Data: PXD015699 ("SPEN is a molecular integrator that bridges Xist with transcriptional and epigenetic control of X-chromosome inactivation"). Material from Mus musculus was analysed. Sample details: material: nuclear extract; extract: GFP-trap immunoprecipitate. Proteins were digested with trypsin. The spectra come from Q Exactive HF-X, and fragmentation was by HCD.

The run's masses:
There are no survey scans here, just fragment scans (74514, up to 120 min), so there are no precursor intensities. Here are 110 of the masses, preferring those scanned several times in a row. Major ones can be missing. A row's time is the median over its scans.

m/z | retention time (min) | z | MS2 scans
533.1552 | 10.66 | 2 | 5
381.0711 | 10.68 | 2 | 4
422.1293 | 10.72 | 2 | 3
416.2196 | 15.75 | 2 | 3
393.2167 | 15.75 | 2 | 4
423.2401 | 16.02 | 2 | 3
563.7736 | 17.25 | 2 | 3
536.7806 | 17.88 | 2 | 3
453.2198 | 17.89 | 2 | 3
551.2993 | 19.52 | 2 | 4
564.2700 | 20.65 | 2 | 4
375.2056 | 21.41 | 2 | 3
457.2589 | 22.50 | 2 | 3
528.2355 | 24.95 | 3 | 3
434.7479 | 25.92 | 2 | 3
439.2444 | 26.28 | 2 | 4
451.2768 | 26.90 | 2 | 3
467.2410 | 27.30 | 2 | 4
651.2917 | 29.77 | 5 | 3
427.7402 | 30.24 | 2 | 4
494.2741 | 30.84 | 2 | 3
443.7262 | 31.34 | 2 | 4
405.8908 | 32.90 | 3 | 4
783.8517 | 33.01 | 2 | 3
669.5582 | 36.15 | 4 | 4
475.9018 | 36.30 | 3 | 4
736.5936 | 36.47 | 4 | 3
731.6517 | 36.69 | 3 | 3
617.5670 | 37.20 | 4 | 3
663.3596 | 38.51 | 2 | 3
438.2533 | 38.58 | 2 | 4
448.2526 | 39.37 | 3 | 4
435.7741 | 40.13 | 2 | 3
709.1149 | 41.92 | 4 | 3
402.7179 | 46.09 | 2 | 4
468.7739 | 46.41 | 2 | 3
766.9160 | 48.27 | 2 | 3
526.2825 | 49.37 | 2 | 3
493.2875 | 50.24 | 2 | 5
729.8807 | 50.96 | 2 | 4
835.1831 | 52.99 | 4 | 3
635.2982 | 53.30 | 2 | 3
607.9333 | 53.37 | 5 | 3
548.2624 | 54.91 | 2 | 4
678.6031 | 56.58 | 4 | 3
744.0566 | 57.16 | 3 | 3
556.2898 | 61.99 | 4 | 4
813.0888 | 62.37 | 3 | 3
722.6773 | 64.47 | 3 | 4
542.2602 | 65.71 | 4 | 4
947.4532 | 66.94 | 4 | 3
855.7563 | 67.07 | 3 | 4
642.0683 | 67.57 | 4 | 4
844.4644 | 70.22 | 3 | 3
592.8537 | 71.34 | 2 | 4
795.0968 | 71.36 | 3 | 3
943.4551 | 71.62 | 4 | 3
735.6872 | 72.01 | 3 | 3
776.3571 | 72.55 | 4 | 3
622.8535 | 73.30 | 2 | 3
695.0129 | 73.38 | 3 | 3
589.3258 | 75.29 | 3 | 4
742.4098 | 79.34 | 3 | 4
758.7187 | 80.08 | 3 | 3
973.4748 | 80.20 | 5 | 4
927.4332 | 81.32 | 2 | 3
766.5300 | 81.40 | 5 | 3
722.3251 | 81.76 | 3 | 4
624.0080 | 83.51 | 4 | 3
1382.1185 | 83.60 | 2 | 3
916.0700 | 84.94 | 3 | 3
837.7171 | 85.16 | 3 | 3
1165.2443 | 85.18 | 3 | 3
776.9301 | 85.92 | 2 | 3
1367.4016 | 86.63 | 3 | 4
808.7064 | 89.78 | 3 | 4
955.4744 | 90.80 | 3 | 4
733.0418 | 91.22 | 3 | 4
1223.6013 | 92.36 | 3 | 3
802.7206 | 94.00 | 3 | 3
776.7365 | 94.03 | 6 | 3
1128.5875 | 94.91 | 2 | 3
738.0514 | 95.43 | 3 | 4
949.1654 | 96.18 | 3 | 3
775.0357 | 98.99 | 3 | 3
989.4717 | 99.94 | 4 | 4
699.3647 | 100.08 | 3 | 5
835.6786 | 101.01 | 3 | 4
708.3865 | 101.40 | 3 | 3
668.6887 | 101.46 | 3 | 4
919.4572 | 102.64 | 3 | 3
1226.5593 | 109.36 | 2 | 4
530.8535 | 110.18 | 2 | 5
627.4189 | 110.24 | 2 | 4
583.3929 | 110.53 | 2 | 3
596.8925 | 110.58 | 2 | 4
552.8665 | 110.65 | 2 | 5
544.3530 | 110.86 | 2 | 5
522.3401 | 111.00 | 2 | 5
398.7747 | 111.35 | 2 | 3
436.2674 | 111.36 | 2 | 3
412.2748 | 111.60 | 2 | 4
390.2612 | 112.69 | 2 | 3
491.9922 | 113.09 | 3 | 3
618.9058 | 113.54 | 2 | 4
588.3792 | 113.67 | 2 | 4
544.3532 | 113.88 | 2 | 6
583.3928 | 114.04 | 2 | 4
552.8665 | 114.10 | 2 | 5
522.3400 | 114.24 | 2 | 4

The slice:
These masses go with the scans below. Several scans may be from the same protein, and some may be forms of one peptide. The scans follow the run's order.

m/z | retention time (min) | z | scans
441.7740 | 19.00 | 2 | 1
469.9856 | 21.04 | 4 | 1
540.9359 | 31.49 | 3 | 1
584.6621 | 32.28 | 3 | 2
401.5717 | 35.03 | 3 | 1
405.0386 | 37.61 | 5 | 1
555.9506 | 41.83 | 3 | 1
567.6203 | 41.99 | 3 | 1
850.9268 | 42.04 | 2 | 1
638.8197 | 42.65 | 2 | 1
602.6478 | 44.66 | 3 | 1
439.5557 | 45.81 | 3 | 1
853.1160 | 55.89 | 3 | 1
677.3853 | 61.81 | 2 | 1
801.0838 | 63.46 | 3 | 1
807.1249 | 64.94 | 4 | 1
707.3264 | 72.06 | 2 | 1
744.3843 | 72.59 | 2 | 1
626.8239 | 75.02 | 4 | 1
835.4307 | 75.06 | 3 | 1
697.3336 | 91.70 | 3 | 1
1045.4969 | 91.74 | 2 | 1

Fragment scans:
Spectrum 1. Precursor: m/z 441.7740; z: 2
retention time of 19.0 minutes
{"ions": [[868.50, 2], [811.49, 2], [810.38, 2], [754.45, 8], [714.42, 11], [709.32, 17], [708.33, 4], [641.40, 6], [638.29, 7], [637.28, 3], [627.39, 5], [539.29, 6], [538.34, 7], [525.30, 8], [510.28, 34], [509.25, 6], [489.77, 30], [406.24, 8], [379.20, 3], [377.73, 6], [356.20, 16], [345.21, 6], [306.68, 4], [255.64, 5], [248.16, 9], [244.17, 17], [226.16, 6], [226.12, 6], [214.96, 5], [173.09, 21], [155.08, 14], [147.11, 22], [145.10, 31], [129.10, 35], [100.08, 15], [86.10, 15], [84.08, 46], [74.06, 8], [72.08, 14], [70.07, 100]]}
Explained peaks: 147.11 = y1 | 248.16 = y2 | 345.21 = y3 | 754.45 = y7 | 377.73 = y7^2 | 226.16 = b2 | 538.34 = b5 | 129.10 = y1-H2O | 70.07 = Imm-P | 74.06 = Imm-T | 84.08 = Imm-K-NH3 | 86.10 = Imm-L/I
Top hit: KPQALPTK, confident
From: Tripartite motif-containing protein 6 (Trim6, Q8BGE7)

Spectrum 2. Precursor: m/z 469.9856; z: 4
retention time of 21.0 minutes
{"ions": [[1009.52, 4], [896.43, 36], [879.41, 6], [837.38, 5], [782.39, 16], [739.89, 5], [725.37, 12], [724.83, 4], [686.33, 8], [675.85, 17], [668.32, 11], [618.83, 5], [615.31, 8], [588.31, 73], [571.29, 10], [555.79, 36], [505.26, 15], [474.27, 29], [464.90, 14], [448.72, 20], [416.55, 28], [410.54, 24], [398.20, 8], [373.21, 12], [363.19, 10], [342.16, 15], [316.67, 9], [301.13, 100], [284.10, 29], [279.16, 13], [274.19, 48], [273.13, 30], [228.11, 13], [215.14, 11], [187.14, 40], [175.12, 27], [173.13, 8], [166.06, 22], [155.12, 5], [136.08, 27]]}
Explained peaks: no assignments
Top hit: none found
Part of the spectrum fits: YHTINGHNAEVR, 3+, precursor 470.90. Ions: 175.12 = y1 | 274.19 = y2 | 301.13 = b2 | 474.27 = y4 | 588.31 = y5 | 725.37 = y6 | 782.39 = y7 | 896.43 = y8 | 1009.52 = y9

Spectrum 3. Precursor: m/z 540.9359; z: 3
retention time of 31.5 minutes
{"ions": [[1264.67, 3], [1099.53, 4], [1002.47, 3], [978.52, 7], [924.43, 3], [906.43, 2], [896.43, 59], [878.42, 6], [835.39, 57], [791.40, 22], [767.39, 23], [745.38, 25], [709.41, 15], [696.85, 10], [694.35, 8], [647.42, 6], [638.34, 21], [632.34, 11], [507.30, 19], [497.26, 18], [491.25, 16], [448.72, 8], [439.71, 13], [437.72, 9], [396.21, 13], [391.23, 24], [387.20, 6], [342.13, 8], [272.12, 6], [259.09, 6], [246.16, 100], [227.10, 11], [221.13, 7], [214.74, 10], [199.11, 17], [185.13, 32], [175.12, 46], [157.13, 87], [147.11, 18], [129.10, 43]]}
Explained peaks: 147.11 = y1 | 391.23 = y3 | 647.42 = y5 | 978.52 = y8 | 632.34 = y11^2 | 696.85 = y12^2 | 745.38 = y13^2 | 497.26 = y13^3 | 129.10 = y1-H2O
Top hit: MPEDGLSEDKKPFK, probable
From: Caldesmon 1 (Cald1, D3Z6I7)

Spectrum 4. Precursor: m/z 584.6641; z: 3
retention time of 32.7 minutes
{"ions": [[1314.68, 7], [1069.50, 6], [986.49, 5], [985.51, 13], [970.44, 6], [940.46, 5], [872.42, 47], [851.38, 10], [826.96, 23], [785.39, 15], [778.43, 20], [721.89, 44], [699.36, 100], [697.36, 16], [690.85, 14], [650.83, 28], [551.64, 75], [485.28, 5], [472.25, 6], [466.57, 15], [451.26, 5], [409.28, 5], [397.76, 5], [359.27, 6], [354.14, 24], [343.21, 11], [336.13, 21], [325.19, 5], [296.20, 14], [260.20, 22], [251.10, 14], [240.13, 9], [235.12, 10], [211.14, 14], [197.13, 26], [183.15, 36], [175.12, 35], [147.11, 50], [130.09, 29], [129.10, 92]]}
Explained peaks: 147.11 = y1 | 260.20 = y2 | 359.27 = y3 | 1314.68 = y11 | 721.89 = y12^2 | 778.43 = y13^2 | 826.96 = y14^2 | 551.64 = y14^3 | 197.13 = b2 | 940.46 = b8 | 1069.50 = b9 | 697.36 = b12^2 | 129.10 = y1-H2O | 130.09 = y1-NH3 | 397.76 = y7-H2O^2 | 211.14 = b4-NH3^2 | 296.20 = int. PVV | 409.28 = int. PVVI
Top hit: VPIKDEEEEKPVVIK, confident
From: Targeting protein for Xklp2 (Tpx2, A2APB8)

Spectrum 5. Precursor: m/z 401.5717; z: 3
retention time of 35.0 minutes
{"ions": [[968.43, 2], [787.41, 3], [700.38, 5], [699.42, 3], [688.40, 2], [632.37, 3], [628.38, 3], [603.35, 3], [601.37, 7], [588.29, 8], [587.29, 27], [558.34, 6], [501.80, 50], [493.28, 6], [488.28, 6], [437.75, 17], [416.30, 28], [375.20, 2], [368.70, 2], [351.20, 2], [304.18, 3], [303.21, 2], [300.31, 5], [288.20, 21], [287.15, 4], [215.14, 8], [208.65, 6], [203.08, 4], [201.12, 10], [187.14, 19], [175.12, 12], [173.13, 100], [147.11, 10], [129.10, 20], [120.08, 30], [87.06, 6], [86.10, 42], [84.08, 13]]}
Explained peaks: 147.11 = y1 | 303.21 = y2 | 416.30 = y3 | 208.65 = y3^2 | 628.38 = y5 | 699.42 = y6 | 501.80 = y8^2 | 558.34 = y9^2 | 201.12 = b2 | 787.41 = b7 | 129.10 = y1-H2O | 493.28 = y8-NH3^2 | 173.13 = a2 | 304.18 = int. FR | 84.08 = Imm-K-NH3 | 86.10 = Imm-L/I | 120.08 = Imm-F
Top hit: SLFRAPDLRK, confident
From: Tripartite motif-containing protein 6 (Trim6, Q8BGE7)

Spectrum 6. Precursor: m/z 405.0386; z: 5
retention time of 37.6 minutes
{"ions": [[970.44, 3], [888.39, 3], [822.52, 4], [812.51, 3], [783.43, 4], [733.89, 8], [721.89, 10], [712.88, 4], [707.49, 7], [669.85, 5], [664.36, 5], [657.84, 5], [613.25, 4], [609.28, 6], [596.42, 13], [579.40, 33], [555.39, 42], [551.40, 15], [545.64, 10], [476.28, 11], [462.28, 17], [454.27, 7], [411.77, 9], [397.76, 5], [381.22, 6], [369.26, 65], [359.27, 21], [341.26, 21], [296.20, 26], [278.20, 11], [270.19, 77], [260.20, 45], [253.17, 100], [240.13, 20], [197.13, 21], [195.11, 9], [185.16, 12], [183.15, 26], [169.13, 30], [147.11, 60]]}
Compared with scan 4, this peptide measures about 269.19 Da heavier. Shared peaks include scan 4's y1, y2, y3 and y12^2.
Explained peaks: 147.11 = y1 | 260.20 = y2 | 359.27 = y3 | 555.39 = y5 | 278.20 = y5^2 | 812.51 = y7 | 657.84 = y11^2 | 721.89 = y12^2 | 270.19 = b2 | 369.26 = b3 | 579.40 = b5 | 707.49 = b6 | 822.52 = b7 | 411.77 = b7^2 | 476.28 = b8^2 | 669.85 = b11^2 | 733.89 = b12^2 | 397.76 = y7-H2O^2 | 462.28 = y8-H2O^2 | 712.88 = y12-H2O^2 | 253.17 = b2-NH3 | 341.26 = a3 | 551.40 = a5 | 169.13 = int. VP-CO | 197.13 = int. VP | 296.20 = int. PVV | 454.27 = int. PIKD
Top hit: IRVPIKDEEEEKPVVIK, confident
From: Targeting protein for Xklp2 (Tpx2, A2APB8)

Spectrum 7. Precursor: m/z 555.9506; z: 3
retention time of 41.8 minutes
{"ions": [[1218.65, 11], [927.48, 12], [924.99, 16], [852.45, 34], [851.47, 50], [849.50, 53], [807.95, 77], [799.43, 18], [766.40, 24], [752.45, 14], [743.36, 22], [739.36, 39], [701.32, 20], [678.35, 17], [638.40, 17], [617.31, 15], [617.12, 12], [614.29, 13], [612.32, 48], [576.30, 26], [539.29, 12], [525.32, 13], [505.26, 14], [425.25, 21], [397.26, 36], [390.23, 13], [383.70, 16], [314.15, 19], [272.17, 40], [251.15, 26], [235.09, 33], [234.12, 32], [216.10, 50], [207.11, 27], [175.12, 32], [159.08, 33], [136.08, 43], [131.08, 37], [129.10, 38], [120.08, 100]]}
Explained peaks: 390.23 = y4 | 505.26 = y5 | 576.30 = y6 | 739.36 = y7 | 852.45 = y8 | 612.32 = b5 | 743.36 = b6 | 927.48 = b8 | 129.10 = y1-H2O | 136.08 = Imm-Y
Top hit: NRVQNMALYADVSGK, confident
From: Translocon-associated protein subunit delta (Ssr4, Q62186)

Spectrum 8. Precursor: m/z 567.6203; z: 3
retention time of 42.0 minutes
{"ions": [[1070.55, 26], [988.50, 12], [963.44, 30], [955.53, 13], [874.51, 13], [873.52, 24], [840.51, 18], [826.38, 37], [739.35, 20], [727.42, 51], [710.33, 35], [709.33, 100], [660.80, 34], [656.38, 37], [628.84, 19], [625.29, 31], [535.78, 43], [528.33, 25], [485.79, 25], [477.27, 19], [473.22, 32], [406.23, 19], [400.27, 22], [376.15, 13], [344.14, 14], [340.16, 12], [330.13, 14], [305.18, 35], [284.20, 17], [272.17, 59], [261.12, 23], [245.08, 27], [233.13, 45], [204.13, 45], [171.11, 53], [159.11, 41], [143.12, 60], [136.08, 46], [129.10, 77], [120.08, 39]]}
Explained peaks: 204.13 = y2 | 305.18 = y3 | 406.23 = y4 | 477.27 = y5 | 739.35 = y7 | 826.38 = y8 | 963.44 = y9 | 625.29 = y12^2 | 660.80 = y13^2 | 709.33 = y14^2 | 473.22 = y14^3 | 171.11 = b2 | 284.20 = b3 | 129.10 = y1-H2O | 143.12 = a2
Top hit: GLIPAGTQHSMMATTGK, confident
From: Protein PRRC2C (Prrc2c, Q3TLH4)
Likely co-fragmented peptide: KKKPDYLPYAEDESVDDLAQQKPR, 5+, precursor 567.49. Ions: 272.17 = y2 | 400.27 = y3 | 528.33 = y4 | 656.38 = y5 | 727.42 = y6 | 840.51 = y7 | 873.52 = b7 | 955.53 = y8 | 1070.55 = y9

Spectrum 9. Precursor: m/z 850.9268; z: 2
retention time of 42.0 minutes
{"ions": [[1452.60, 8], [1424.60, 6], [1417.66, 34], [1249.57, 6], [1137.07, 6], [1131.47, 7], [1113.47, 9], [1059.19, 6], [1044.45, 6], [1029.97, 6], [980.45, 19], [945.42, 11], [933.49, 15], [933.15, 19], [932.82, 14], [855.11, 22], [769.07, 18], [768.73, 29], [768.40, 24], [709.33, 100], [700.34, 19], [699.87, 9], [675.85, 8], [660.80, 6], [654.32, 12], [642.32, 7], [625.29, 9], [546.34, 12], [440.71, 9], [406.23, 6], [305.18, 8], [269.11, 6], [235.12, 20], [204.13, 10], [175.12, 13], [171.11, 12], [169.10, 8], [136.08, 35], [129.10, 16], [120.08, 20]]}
Same neutral mass as scan 8, in a different charge state and at about the same time. Recurring here: scan 8's b2, y2, y3, y4, y12^2, y13^2 and y14^2.
Explained peaks: 204.13 = y2 | 305.18 = y3 | 406.23 = y4 | 1249.57 = y12 | 625.29 = y12^2 | 660.80 = y13^2 | 1417.66 = y14 | 709.33 = y14^2 | 171.11 = b2 | 129.10 = y1-H2O | 945.42 = y9-H2O
Top hit: GLIPAGTQHSMMATTGK, probable
From: Protein PRRC2C (Prrc2c, Q3TLH4)

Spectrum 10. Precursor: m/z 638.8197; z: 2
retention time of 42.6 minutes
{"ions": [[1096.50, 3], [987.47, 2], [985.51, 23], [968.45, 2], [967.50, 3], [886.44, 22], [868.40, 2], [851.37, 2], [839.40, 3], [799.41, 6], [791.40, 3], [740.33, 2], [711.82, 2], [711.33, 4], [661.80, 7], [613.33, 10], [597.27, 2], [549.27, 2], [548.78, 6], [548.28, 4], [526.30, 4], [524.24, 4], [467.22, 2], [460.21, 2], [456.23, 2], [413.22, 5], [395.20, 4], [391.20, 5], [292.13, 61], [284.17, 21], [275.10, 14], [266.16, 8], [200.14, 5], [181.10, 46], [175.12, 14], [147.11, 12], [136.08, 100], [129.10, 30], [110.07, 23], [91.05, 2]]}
Explained peaks: 147.11 = y1 | 284.17 = y2 | 413.22 = y3 | 526.30 = y4 | 613.33 = y5 | 799.41 = y6 | 886.44 = y7 | 985.51 = y8 | 292.13 = b2 | 391.20 = b3 | 129.10 = y1-H2O | 266.16 = y2-H2O | 395.20 = y3-H2O | 967.50 = y8-H2O | 548.28 = y9-H2O^2 | 548.78 = y9-NH3^2 | 275.10 = b2-NH3 | 110.07 = Imm-H | 136.08 = Imm-Y
Top hit: YQVSWSLEHK, confident
From: Translocon-associated protein subunit delta (Ssr4, Q62186)

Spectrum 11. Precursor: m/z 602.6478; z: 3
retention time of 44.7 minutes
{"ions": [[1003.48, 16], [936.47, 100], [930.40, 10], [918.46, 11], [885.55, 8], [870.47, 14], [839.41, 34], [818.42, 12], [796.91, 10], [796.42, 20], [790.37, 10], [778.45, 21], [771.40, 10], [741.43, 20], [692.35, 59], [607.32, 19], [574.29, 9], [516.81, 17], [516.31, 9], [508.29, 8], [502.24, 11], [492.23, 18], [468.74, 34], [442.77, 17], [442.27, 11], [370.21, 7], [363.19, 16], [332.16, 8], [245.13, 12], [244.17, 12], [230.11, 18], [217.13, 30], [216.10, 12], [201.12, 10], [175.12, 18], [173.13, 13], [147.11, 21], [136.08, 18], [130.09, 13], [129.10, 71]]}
Explained peaks: 147.11 = y1 | 363.19 = y3 | 492.23 = y4 | 692.35 = y6 | 839.41 = y7 | 936.47 = y8 | 468.74 = y8^2 | 741.43 = b7 | 870.47 = b8 | 129.10 = y1-H2O | 130.09 = y1-NH3 | 918.46 = y8-H2O | 173.13 = int. VT-CO | 201.12 = int. VT | 217.13 = int. PF-CO | 230.11 = int. TQ | 245.13 = int. PF | 332.16 = int. PFS | 574.29 = int. PFSLE
Top hit: VKNVTQAEPFSLETDK, probable
From: Targeting protein for Xklp2 (Tpx2, A2APB8)

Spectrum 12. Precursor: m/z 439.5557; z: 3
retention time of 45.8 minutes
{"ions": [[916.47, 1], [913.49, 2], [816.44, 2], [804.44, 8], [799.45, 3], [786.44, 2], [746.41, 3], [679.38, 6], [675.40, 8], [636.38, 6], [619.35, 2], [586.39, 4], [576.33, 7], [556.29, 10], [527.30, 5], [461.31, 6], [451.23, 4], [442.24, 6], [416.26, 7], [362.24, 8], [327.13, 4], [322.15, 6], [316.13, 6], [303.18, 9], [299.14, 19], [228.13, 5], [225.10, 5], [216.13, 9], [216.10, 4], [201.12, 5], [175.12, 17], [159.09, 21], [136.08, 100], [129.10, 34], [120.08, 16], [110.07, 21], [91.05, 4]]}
Explained peaks: 362.24 = y3 | 461.31 = y4 | 576.33 = y5 | 675.40 = y6 | 804.44 = y7 | 327.13 = b2 | 129.10 = y1-H2O | 786.44 = y7-H2O | 299.14 = a2 | 216.13 = int. SK | 316.13 = int. WE | 136.08 = Imm-Y | 159.09 = Imm-W
Top hit: YYWEVDVSKK, confident
From: Tripartite motif-containing protein 6 (Trim6, Q8BGE7)

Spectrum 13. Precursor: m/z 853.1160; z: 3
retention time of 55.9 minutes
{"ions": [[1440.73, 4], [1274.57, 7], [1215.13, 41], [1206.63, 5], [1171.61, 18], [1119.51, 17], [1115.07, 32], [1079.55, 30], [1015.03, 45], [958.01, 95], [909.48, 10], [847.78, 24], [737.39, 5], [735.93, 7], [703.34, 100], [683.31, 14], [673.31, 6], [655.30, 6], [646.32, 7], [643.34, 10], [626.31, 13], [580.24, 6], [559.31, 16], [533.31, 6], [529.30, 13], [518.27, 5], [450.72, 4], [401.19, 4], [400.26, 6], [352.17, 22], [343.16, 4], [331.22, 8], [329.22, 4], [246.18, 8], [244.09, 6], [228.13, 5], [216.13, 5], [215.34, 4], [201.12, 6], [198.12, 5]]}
Explained peaks: 331.22 = y2 | 559.31 = y9^2 | 737.39 = y12^2 | 909.48 = y16^2 | 958.01 = y17^2 | 1015.03 = y18^2 | 1079.55 = y19^2 | 1115.07 = y20^2 | 1171.61 = y21^2 | 1215.13 = y22^2 | 216.13 = b2 | 400.26 = b4 | 529.30 = b5 | 643.34 = b6 | 1440.73 = b14 | 198.12 = b2-H2O | 626.31 = b6-NH3 | 201.12 = int. SL | 228.13 = int. VQ | 244.09 = int. EN
Top hit: KSLAENPSGSLVQEPFQLATERR, probable
From: Targeting protein for Xklp2 (Tpx2, A2APB8)

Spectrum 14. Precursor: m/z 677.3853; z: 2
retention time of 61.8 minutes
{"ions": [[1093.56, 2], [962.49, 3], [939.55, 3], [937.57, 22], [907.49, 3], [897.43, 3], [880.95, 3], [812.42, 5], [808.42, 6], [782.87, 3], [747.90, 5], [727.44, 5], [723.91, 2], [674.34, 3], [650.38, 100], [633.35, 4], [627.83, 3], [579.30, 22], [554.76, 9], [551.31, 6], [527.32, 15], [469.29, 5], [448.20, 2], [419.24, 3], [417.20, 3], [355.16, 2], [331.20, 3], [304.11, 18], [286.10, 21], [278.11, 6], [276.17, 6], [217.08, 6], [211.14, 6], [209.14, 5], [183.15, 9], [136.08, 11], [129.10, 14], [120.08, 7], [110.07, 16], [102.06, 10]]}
Explained peaks: 331.20 = y3 | 527.32 = y5 | 727.44 = y7 | 937.57 = y9 | 469.29 = y9^2 | 304.11 = b3 | 417.20 = b4 | 129.10 = y1-H2O | 286.10 = b3-H2O | 102.06 = Imm-E
Top hit: SSELPLTVPVSPK, probable
From: Targeting protein for Xklp2 (Tpx2, A2APB8)

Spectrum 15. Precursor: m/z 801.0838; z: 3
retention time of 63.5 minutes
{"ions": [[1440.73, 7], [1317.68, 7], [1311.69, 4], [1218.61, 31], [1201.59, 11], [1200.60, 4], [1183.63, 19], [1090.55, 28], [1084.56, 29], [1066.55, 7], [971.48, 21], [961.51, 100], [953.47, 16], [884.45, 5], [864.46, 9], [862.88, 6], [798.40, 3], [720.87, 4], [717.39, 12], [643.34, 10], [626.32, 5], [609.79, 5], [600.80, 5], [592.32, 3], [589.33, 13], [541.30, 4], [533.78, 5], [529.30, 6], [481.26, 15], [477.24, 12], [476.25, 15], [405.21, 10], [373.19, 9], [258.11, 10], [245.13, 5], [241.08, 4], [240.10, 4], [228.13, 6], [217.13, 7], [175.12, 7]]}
Against scan 13, this peptide measures about 156.10 Da lighter. The peaks in common include scan 13's b5, b6 and b14. Shifted by that mass, divided by the ion's charge: scan 13's y2 to 175.12 (y1 here), y9^2 to 481.26 (y8^2 here).
Explained peaks: 175.12 = y1 | 405.21 = y3 | 476.25 = y4 | 589.33 = y5 | 717.39 = y6 | 864.46 = y7 | 961.51 = y8 | 481.26 = y8^2 | 1090.55 = y9 | 1218.61 = y10 | 1317.68 = y11 | 529.30 = b5 | 643.34 = b6 | 884.45 = b9 | 971.48 = b10 | 1084.56 = b11 | 1183.63 = b12 | 592.32 = b12^2 | 1311.69 = b13 | 1440.73 = b14 | 720.87 = b14^2 | 1200.60 = y10-H2O | 1201.59 = y10-NH3 | 600.80 = y10-H2O^2 | 626.32 = b6-NH3 | 953.47 = b10-H2O | 477.24 = b10-H2O^2 | 1066.55 = b11-H2O | 533.78 = b11-H2O^2 | 217.13 = int. PF-CO | 228.13 = int. VQ | 240.10 = int. QE-H2O | 245.13 = int. PF | 258.11 = int. QE | 373.19 = int. PFQ | 541.30 = int. PSGSLV
Top hit: KSLAENPSGSLVQEPFQLATER, confident
From: Targeting protein for Xklp2 (Tpx2, A2APB8)

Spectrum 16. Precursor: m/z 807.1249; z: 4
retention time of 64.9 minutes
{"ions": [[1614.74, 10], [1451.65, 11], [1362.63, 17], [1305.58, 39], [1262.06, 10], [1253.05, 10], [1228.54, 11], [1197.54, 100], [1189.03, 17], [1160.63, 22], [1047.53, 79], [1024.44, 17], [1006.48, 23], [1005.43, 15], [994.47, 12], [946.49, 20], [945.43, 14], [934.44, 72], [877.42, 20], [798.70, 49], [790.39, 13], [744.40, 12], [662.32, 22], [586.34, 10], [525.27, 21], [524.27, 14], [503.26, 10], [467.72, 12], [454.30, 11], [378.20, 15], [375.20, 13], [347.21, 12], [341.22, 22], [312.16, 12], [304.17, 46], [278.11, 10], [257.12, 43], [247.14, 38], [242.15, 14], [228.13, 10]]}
Explained peaks: 378.20 = y4 | 525.27 = y5 | 662.32 = y6 | 790.39 = y7 | 877.42 = y8 | 934.44 = y9 | 467.72 = y9^2 | 312.16 = y9^3 | 1047.53 = y10 | 524.27 = y10^2 | 1451.65 = y14 | 1614.74 = y15 | 1005.43 = y18^2 | 1197.54 = y22^2 | 798.70 = y22^3 | 1262.06 = y23^2 | 1305.58 = y24^2 | 247.14 = b2 | 304.17 = b3 | 375.20 = b4 | 503.26 = b5 | 945.43 = b17^2 | 1189.03 = y22-NH3^2 | 1253.05 = y23-H2O^2 | 347.21 = a4 | 228.13 = int. VGA | 242.15 = int. QL | 257.12 = int. GAQ
Top hit: FVGAQLSEPSSLEEHYDCSVLGSQHFSSGK, confident
From: Tripartite motif-containing protein 6 (Trim6, Q8BGE7)

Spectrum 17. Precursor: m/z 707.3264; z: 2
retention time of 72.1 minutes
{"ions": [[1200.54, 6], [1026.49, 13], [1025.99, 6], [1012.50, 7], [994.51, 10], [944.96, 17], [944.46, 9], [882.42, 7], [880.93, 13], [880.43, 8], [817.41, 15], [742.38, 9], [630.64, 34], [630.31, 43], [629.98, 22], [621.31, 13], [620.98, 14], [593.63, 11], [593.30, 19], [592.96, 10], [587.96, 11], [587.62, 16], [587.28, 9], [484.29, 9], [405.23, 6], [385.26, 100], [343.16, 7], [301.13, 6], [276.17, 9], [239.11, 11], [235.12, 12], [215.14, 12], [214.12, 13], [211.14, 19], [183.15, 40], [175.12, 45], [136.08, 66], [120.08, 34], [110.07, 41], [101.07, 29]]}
Explained peaks: 175.12 = y1 | 276.17 = y2 | 1200.54 = y10 | 214.12 = b2 | 343.16 = b3 | 120.08 = Imm-F
Top hit: NVEVCPFSFDTR, probable
From: Targeting protein for Xklp2 (Tpx2, A2APB8)

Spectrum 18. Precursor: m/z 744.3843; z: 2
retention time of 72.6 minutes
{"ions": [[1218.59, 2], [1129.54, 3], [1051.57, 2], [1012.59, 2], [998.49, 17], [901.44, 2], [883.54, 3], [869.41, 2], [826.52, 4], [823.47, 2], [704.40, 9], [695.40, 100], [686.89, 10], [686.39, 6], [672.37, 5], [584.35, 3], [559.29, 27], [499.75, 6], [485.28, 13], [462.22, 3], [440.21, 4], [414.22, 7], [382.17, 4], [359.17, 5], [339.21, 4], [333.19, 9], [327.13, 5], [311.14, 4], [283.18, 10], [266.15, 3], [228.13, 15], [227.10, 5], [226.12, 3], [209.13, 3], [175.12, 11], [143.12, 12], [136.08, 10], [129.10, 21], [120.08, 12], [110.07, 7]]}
Explained peaks: 175.12 = y1 | 823.47 = y7 | 1051.57 = y9 | 1218.59 = y10 | 440.21 = b7^2 | 339.21 = b3-H3PO4 | 695.40 = precursor-H3PO4^2 | 120.08 = Imm-F
Top hit: RLS[Phospho]VELTSSLFR, possible
From: Catenin beta-1 (Ctnnb1, Q02248), if the peptide is right

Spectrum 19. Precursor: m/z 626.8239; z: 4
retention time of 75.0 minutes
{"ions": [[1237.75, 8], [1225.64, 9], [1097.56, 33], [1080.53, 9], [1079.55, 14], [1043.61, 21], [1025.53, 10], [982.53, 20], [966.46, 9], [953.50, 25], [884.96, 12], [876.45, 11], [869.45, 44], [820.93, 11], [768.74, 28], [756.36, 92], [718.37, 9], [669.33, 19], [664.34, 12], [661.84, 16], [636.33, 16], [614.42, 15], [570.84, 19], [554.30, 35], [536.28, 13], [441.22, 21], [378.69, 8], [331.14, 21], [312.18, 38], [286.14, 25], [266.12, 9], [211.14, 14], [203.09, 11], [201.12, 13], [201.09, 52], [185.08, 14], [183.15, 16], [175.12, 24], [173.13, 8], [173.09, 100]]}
Explained peaks: 175.12 = y1 | 312.18 = y2 | 441.22 = y3 | 554.30 = y4 | 669.33 = y5 | 756.36 = y6 | 378.69 = y6^2 | 869.45 = y7 | 982.53 = y8 | 1097.56 = y9 | 1225.64 = y10 | 820.93 = y14^2 | 884.96 = y15^2 | 953.50 = y16^2 | 768.74 = y20^3 | 201.09 = b2 | 1079.55 = y9-H2O | 1080.53 = y9-NH3 | 876.45 = y15-NH3^2 | 173.09 = a2 | 173.13 = int. SL-CO | 201.12 = int. SL | 266.12 = int. HQ | 286.14 = int. GDL
Top hit: AEGDLIHQSQSLKDLISDLEHR, confident
From: Tripartite motif-containing protein 6 (Trim6, Q8BGE7)

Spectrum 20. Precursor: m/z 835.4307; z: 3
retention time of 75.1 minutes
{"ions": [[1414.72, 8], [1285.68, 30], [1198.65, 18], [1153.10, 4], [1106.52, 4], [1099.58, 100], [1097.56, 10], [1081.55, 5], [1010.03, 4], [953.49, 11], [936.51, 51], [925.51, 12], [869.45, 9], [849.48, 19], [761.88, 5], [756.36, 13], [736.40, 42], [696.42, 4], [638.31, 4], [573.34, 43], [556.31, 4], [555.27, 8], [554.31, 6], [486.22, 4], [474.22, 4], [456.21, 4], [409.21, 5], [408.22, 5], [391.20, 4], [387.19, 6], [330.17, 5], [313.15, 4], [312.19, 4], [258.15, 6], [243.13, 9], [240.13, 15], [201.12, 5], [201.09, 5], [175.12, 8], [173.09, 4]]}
The same neutral mass as scan 19, at another charge and at about the same time. Shared peaks include that scan's b2, y1, y4, y6, y7, y9 and y16^2.
Explained peaks: 175.12 = y1 | 554.31 = y4 | 756.36 = y6 | 869.45 = y7 | 1097.56 = y9 | 953.49 = y16^2 | 1010.03 = y17^2 | 201.09 = b2 | 486.22 = b5 | 761.88 = b14^2 | 173.09 = a2
Top hit: AEGDLIHQSQSLKDLISDLEHR, probable
From: Tripartite motif-containing protein 6 (Trim6, Q8BGE7)

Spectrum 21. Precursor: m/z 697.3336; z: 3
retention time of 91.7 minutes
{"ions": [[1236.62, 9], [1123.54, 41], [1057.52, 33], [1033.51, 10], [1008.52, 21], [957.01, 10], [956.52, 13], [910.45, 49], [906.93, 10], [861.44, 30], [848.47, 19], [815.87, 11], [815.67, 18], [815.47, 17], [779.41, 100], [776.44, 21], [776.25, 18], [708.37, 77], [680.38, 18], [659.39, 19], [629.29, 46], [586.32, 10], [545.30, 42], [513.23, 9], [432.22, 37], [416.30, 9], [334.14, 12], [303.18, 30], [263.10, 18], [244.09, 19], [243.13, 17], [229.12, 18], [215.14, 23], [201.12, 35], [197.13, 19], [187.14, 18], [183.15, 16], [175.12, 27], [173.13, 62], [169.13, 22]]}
Explained peaks: 175.12 = y1 | 303.18 = y2 | 432.22 = y3 | 545.30 = y4 | 708.37 = y5 | 779.41 = y6 | 910.45 = y7 | 1057.52 = y8 | 201.12 = b2 | 513.23 = b5-H2O | 173.13 = a2 | 215.14 = int. IE-CO | 229.12 = int. LD | 243.13 = int. IE
Top hit: SLDTNSLSSQFMAYIEQR, confident
From: DISP complex protein LRCH3 (Lrch3, Q8BVU0)

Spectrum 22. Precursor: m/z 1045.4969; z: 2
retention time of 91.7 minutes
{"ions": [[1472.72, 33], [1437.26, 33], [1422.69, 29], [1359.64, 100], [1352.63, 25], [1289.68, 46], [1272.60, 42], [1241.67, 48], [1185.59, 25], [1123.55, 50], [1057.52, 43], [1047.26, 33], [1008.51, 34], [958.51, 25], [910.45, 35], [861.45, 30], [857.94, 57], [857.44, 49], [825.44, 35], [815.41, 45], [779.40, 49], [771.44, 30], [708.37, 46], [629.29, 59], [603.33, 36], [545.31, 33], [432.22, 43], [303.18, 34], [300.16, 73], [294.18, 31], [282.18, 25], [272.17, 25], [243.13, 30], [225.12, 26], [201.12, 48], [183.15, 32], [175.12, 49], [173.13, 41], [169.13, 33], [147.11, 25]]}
Same neutral mass as scan 21, at another charge and at about the same time. Recurring here: scan 21's y1, y2, y3, y4, y5, y6, y7 and y8.
Explained peaks: 175.12 = y1 | 303.18 = y2 | 432.22 = y3 | 545.31 = y4 | 708.37 = y5 | 779.40 = y6 | 910.45 = y7 | 1057.52 = y8 | 1272.60 = y10 | 1359.64 = y11 | 1472.72 = y12 | 201.12 = b2 | 173.13 = a2
Top hit: SLDTNSLSSQFMAYIEQR, confident
From: DISP complex protein LRCH3 (Lrch3, Q8BVU0)

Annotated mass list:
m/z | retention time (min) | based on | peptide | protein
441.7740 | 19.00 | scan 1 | KPQALPTK | Trim6
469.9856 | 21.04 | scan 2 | unlabelled | -
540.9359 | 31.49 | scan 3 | MPEDGLSEDKKPFK | Cald1
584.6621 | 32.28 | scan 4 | VPIKDEEEEKPVVIK | Tpx2
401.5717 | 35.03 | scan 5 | SLFRAPDLRK | Trim6
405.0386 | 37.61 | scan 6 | IRVPIKDEEEEKPVVIK | Tpx2
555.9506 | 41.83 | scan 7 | NRVQNMALYADVSGK | Ssr4
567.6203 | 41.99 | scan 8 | GLIPAGTQHSMMATTGK | Prrc2c
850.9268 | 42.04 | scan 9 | GLIPAGTQHSMMATTGK | Prrc2c
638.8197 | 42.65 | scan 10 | YQVSWSLEHK | Ssr4
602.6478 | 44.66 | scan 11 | VKNVTQAEPFSLETDK | Tpx2
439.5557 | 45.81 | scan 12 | YYWEVDVSKK | Trim6
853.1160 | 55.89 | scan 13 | KSLAENPSGSLVQEPFQLATERR | Tpx2
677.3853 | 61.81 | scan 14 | SSELPLTVPVSPK | Tpx2
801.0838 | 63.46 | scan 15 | KSLAENPSGSLVQEPFQLATER | Tpx2
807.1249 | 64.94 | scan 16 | FVGAQLSEPSSLEEHYDCSVLGSQHFSSGK | Trim6
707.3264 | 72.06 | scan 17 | NVEVCPFSFDTR | Tpx2
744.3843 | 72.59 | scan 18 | RLS[Phospho]VELTSSLFR (uncertain) | Ctnnb1, if the peptide is right
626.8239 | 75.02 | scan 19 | AEGDLIHQSQSLKDLISDLEHR | Trim6
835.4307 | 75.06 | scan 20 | AEGDLIHQSQSLKDLISDLEHR | Trim6
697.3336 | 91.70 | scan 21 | SLDTNSLSSQFMAYIEQR | Lrch3
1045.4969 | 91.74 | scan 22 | SLDTNSLSSQFMAYIEQR | Lrch3

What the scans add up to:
- Scans 1, 5, 12, 16, 19 and 20: 5 peptides of Tripartite motif-containing protein 6 (Trim6, Q8BGE7). These scans cover residues 219-240, 266-273, 276-285 and 325-364 of its 488 residues.
- Scans 4, 6, 11, 13, 14, 15 and 17: 7 peptides of Targeting protein for Xklp2 (Tpx2, A2APB8). These scans cover residues 495-511, 531-542, 583-598, 644-666 and 727-739 of its 745 residues.
- Scans 7 and 10: 2 peptides of Translocon-associated protein subunit delta (Ssr4, Q62186). These scans cover residues 58-72 and 85-94 of its 172 residues.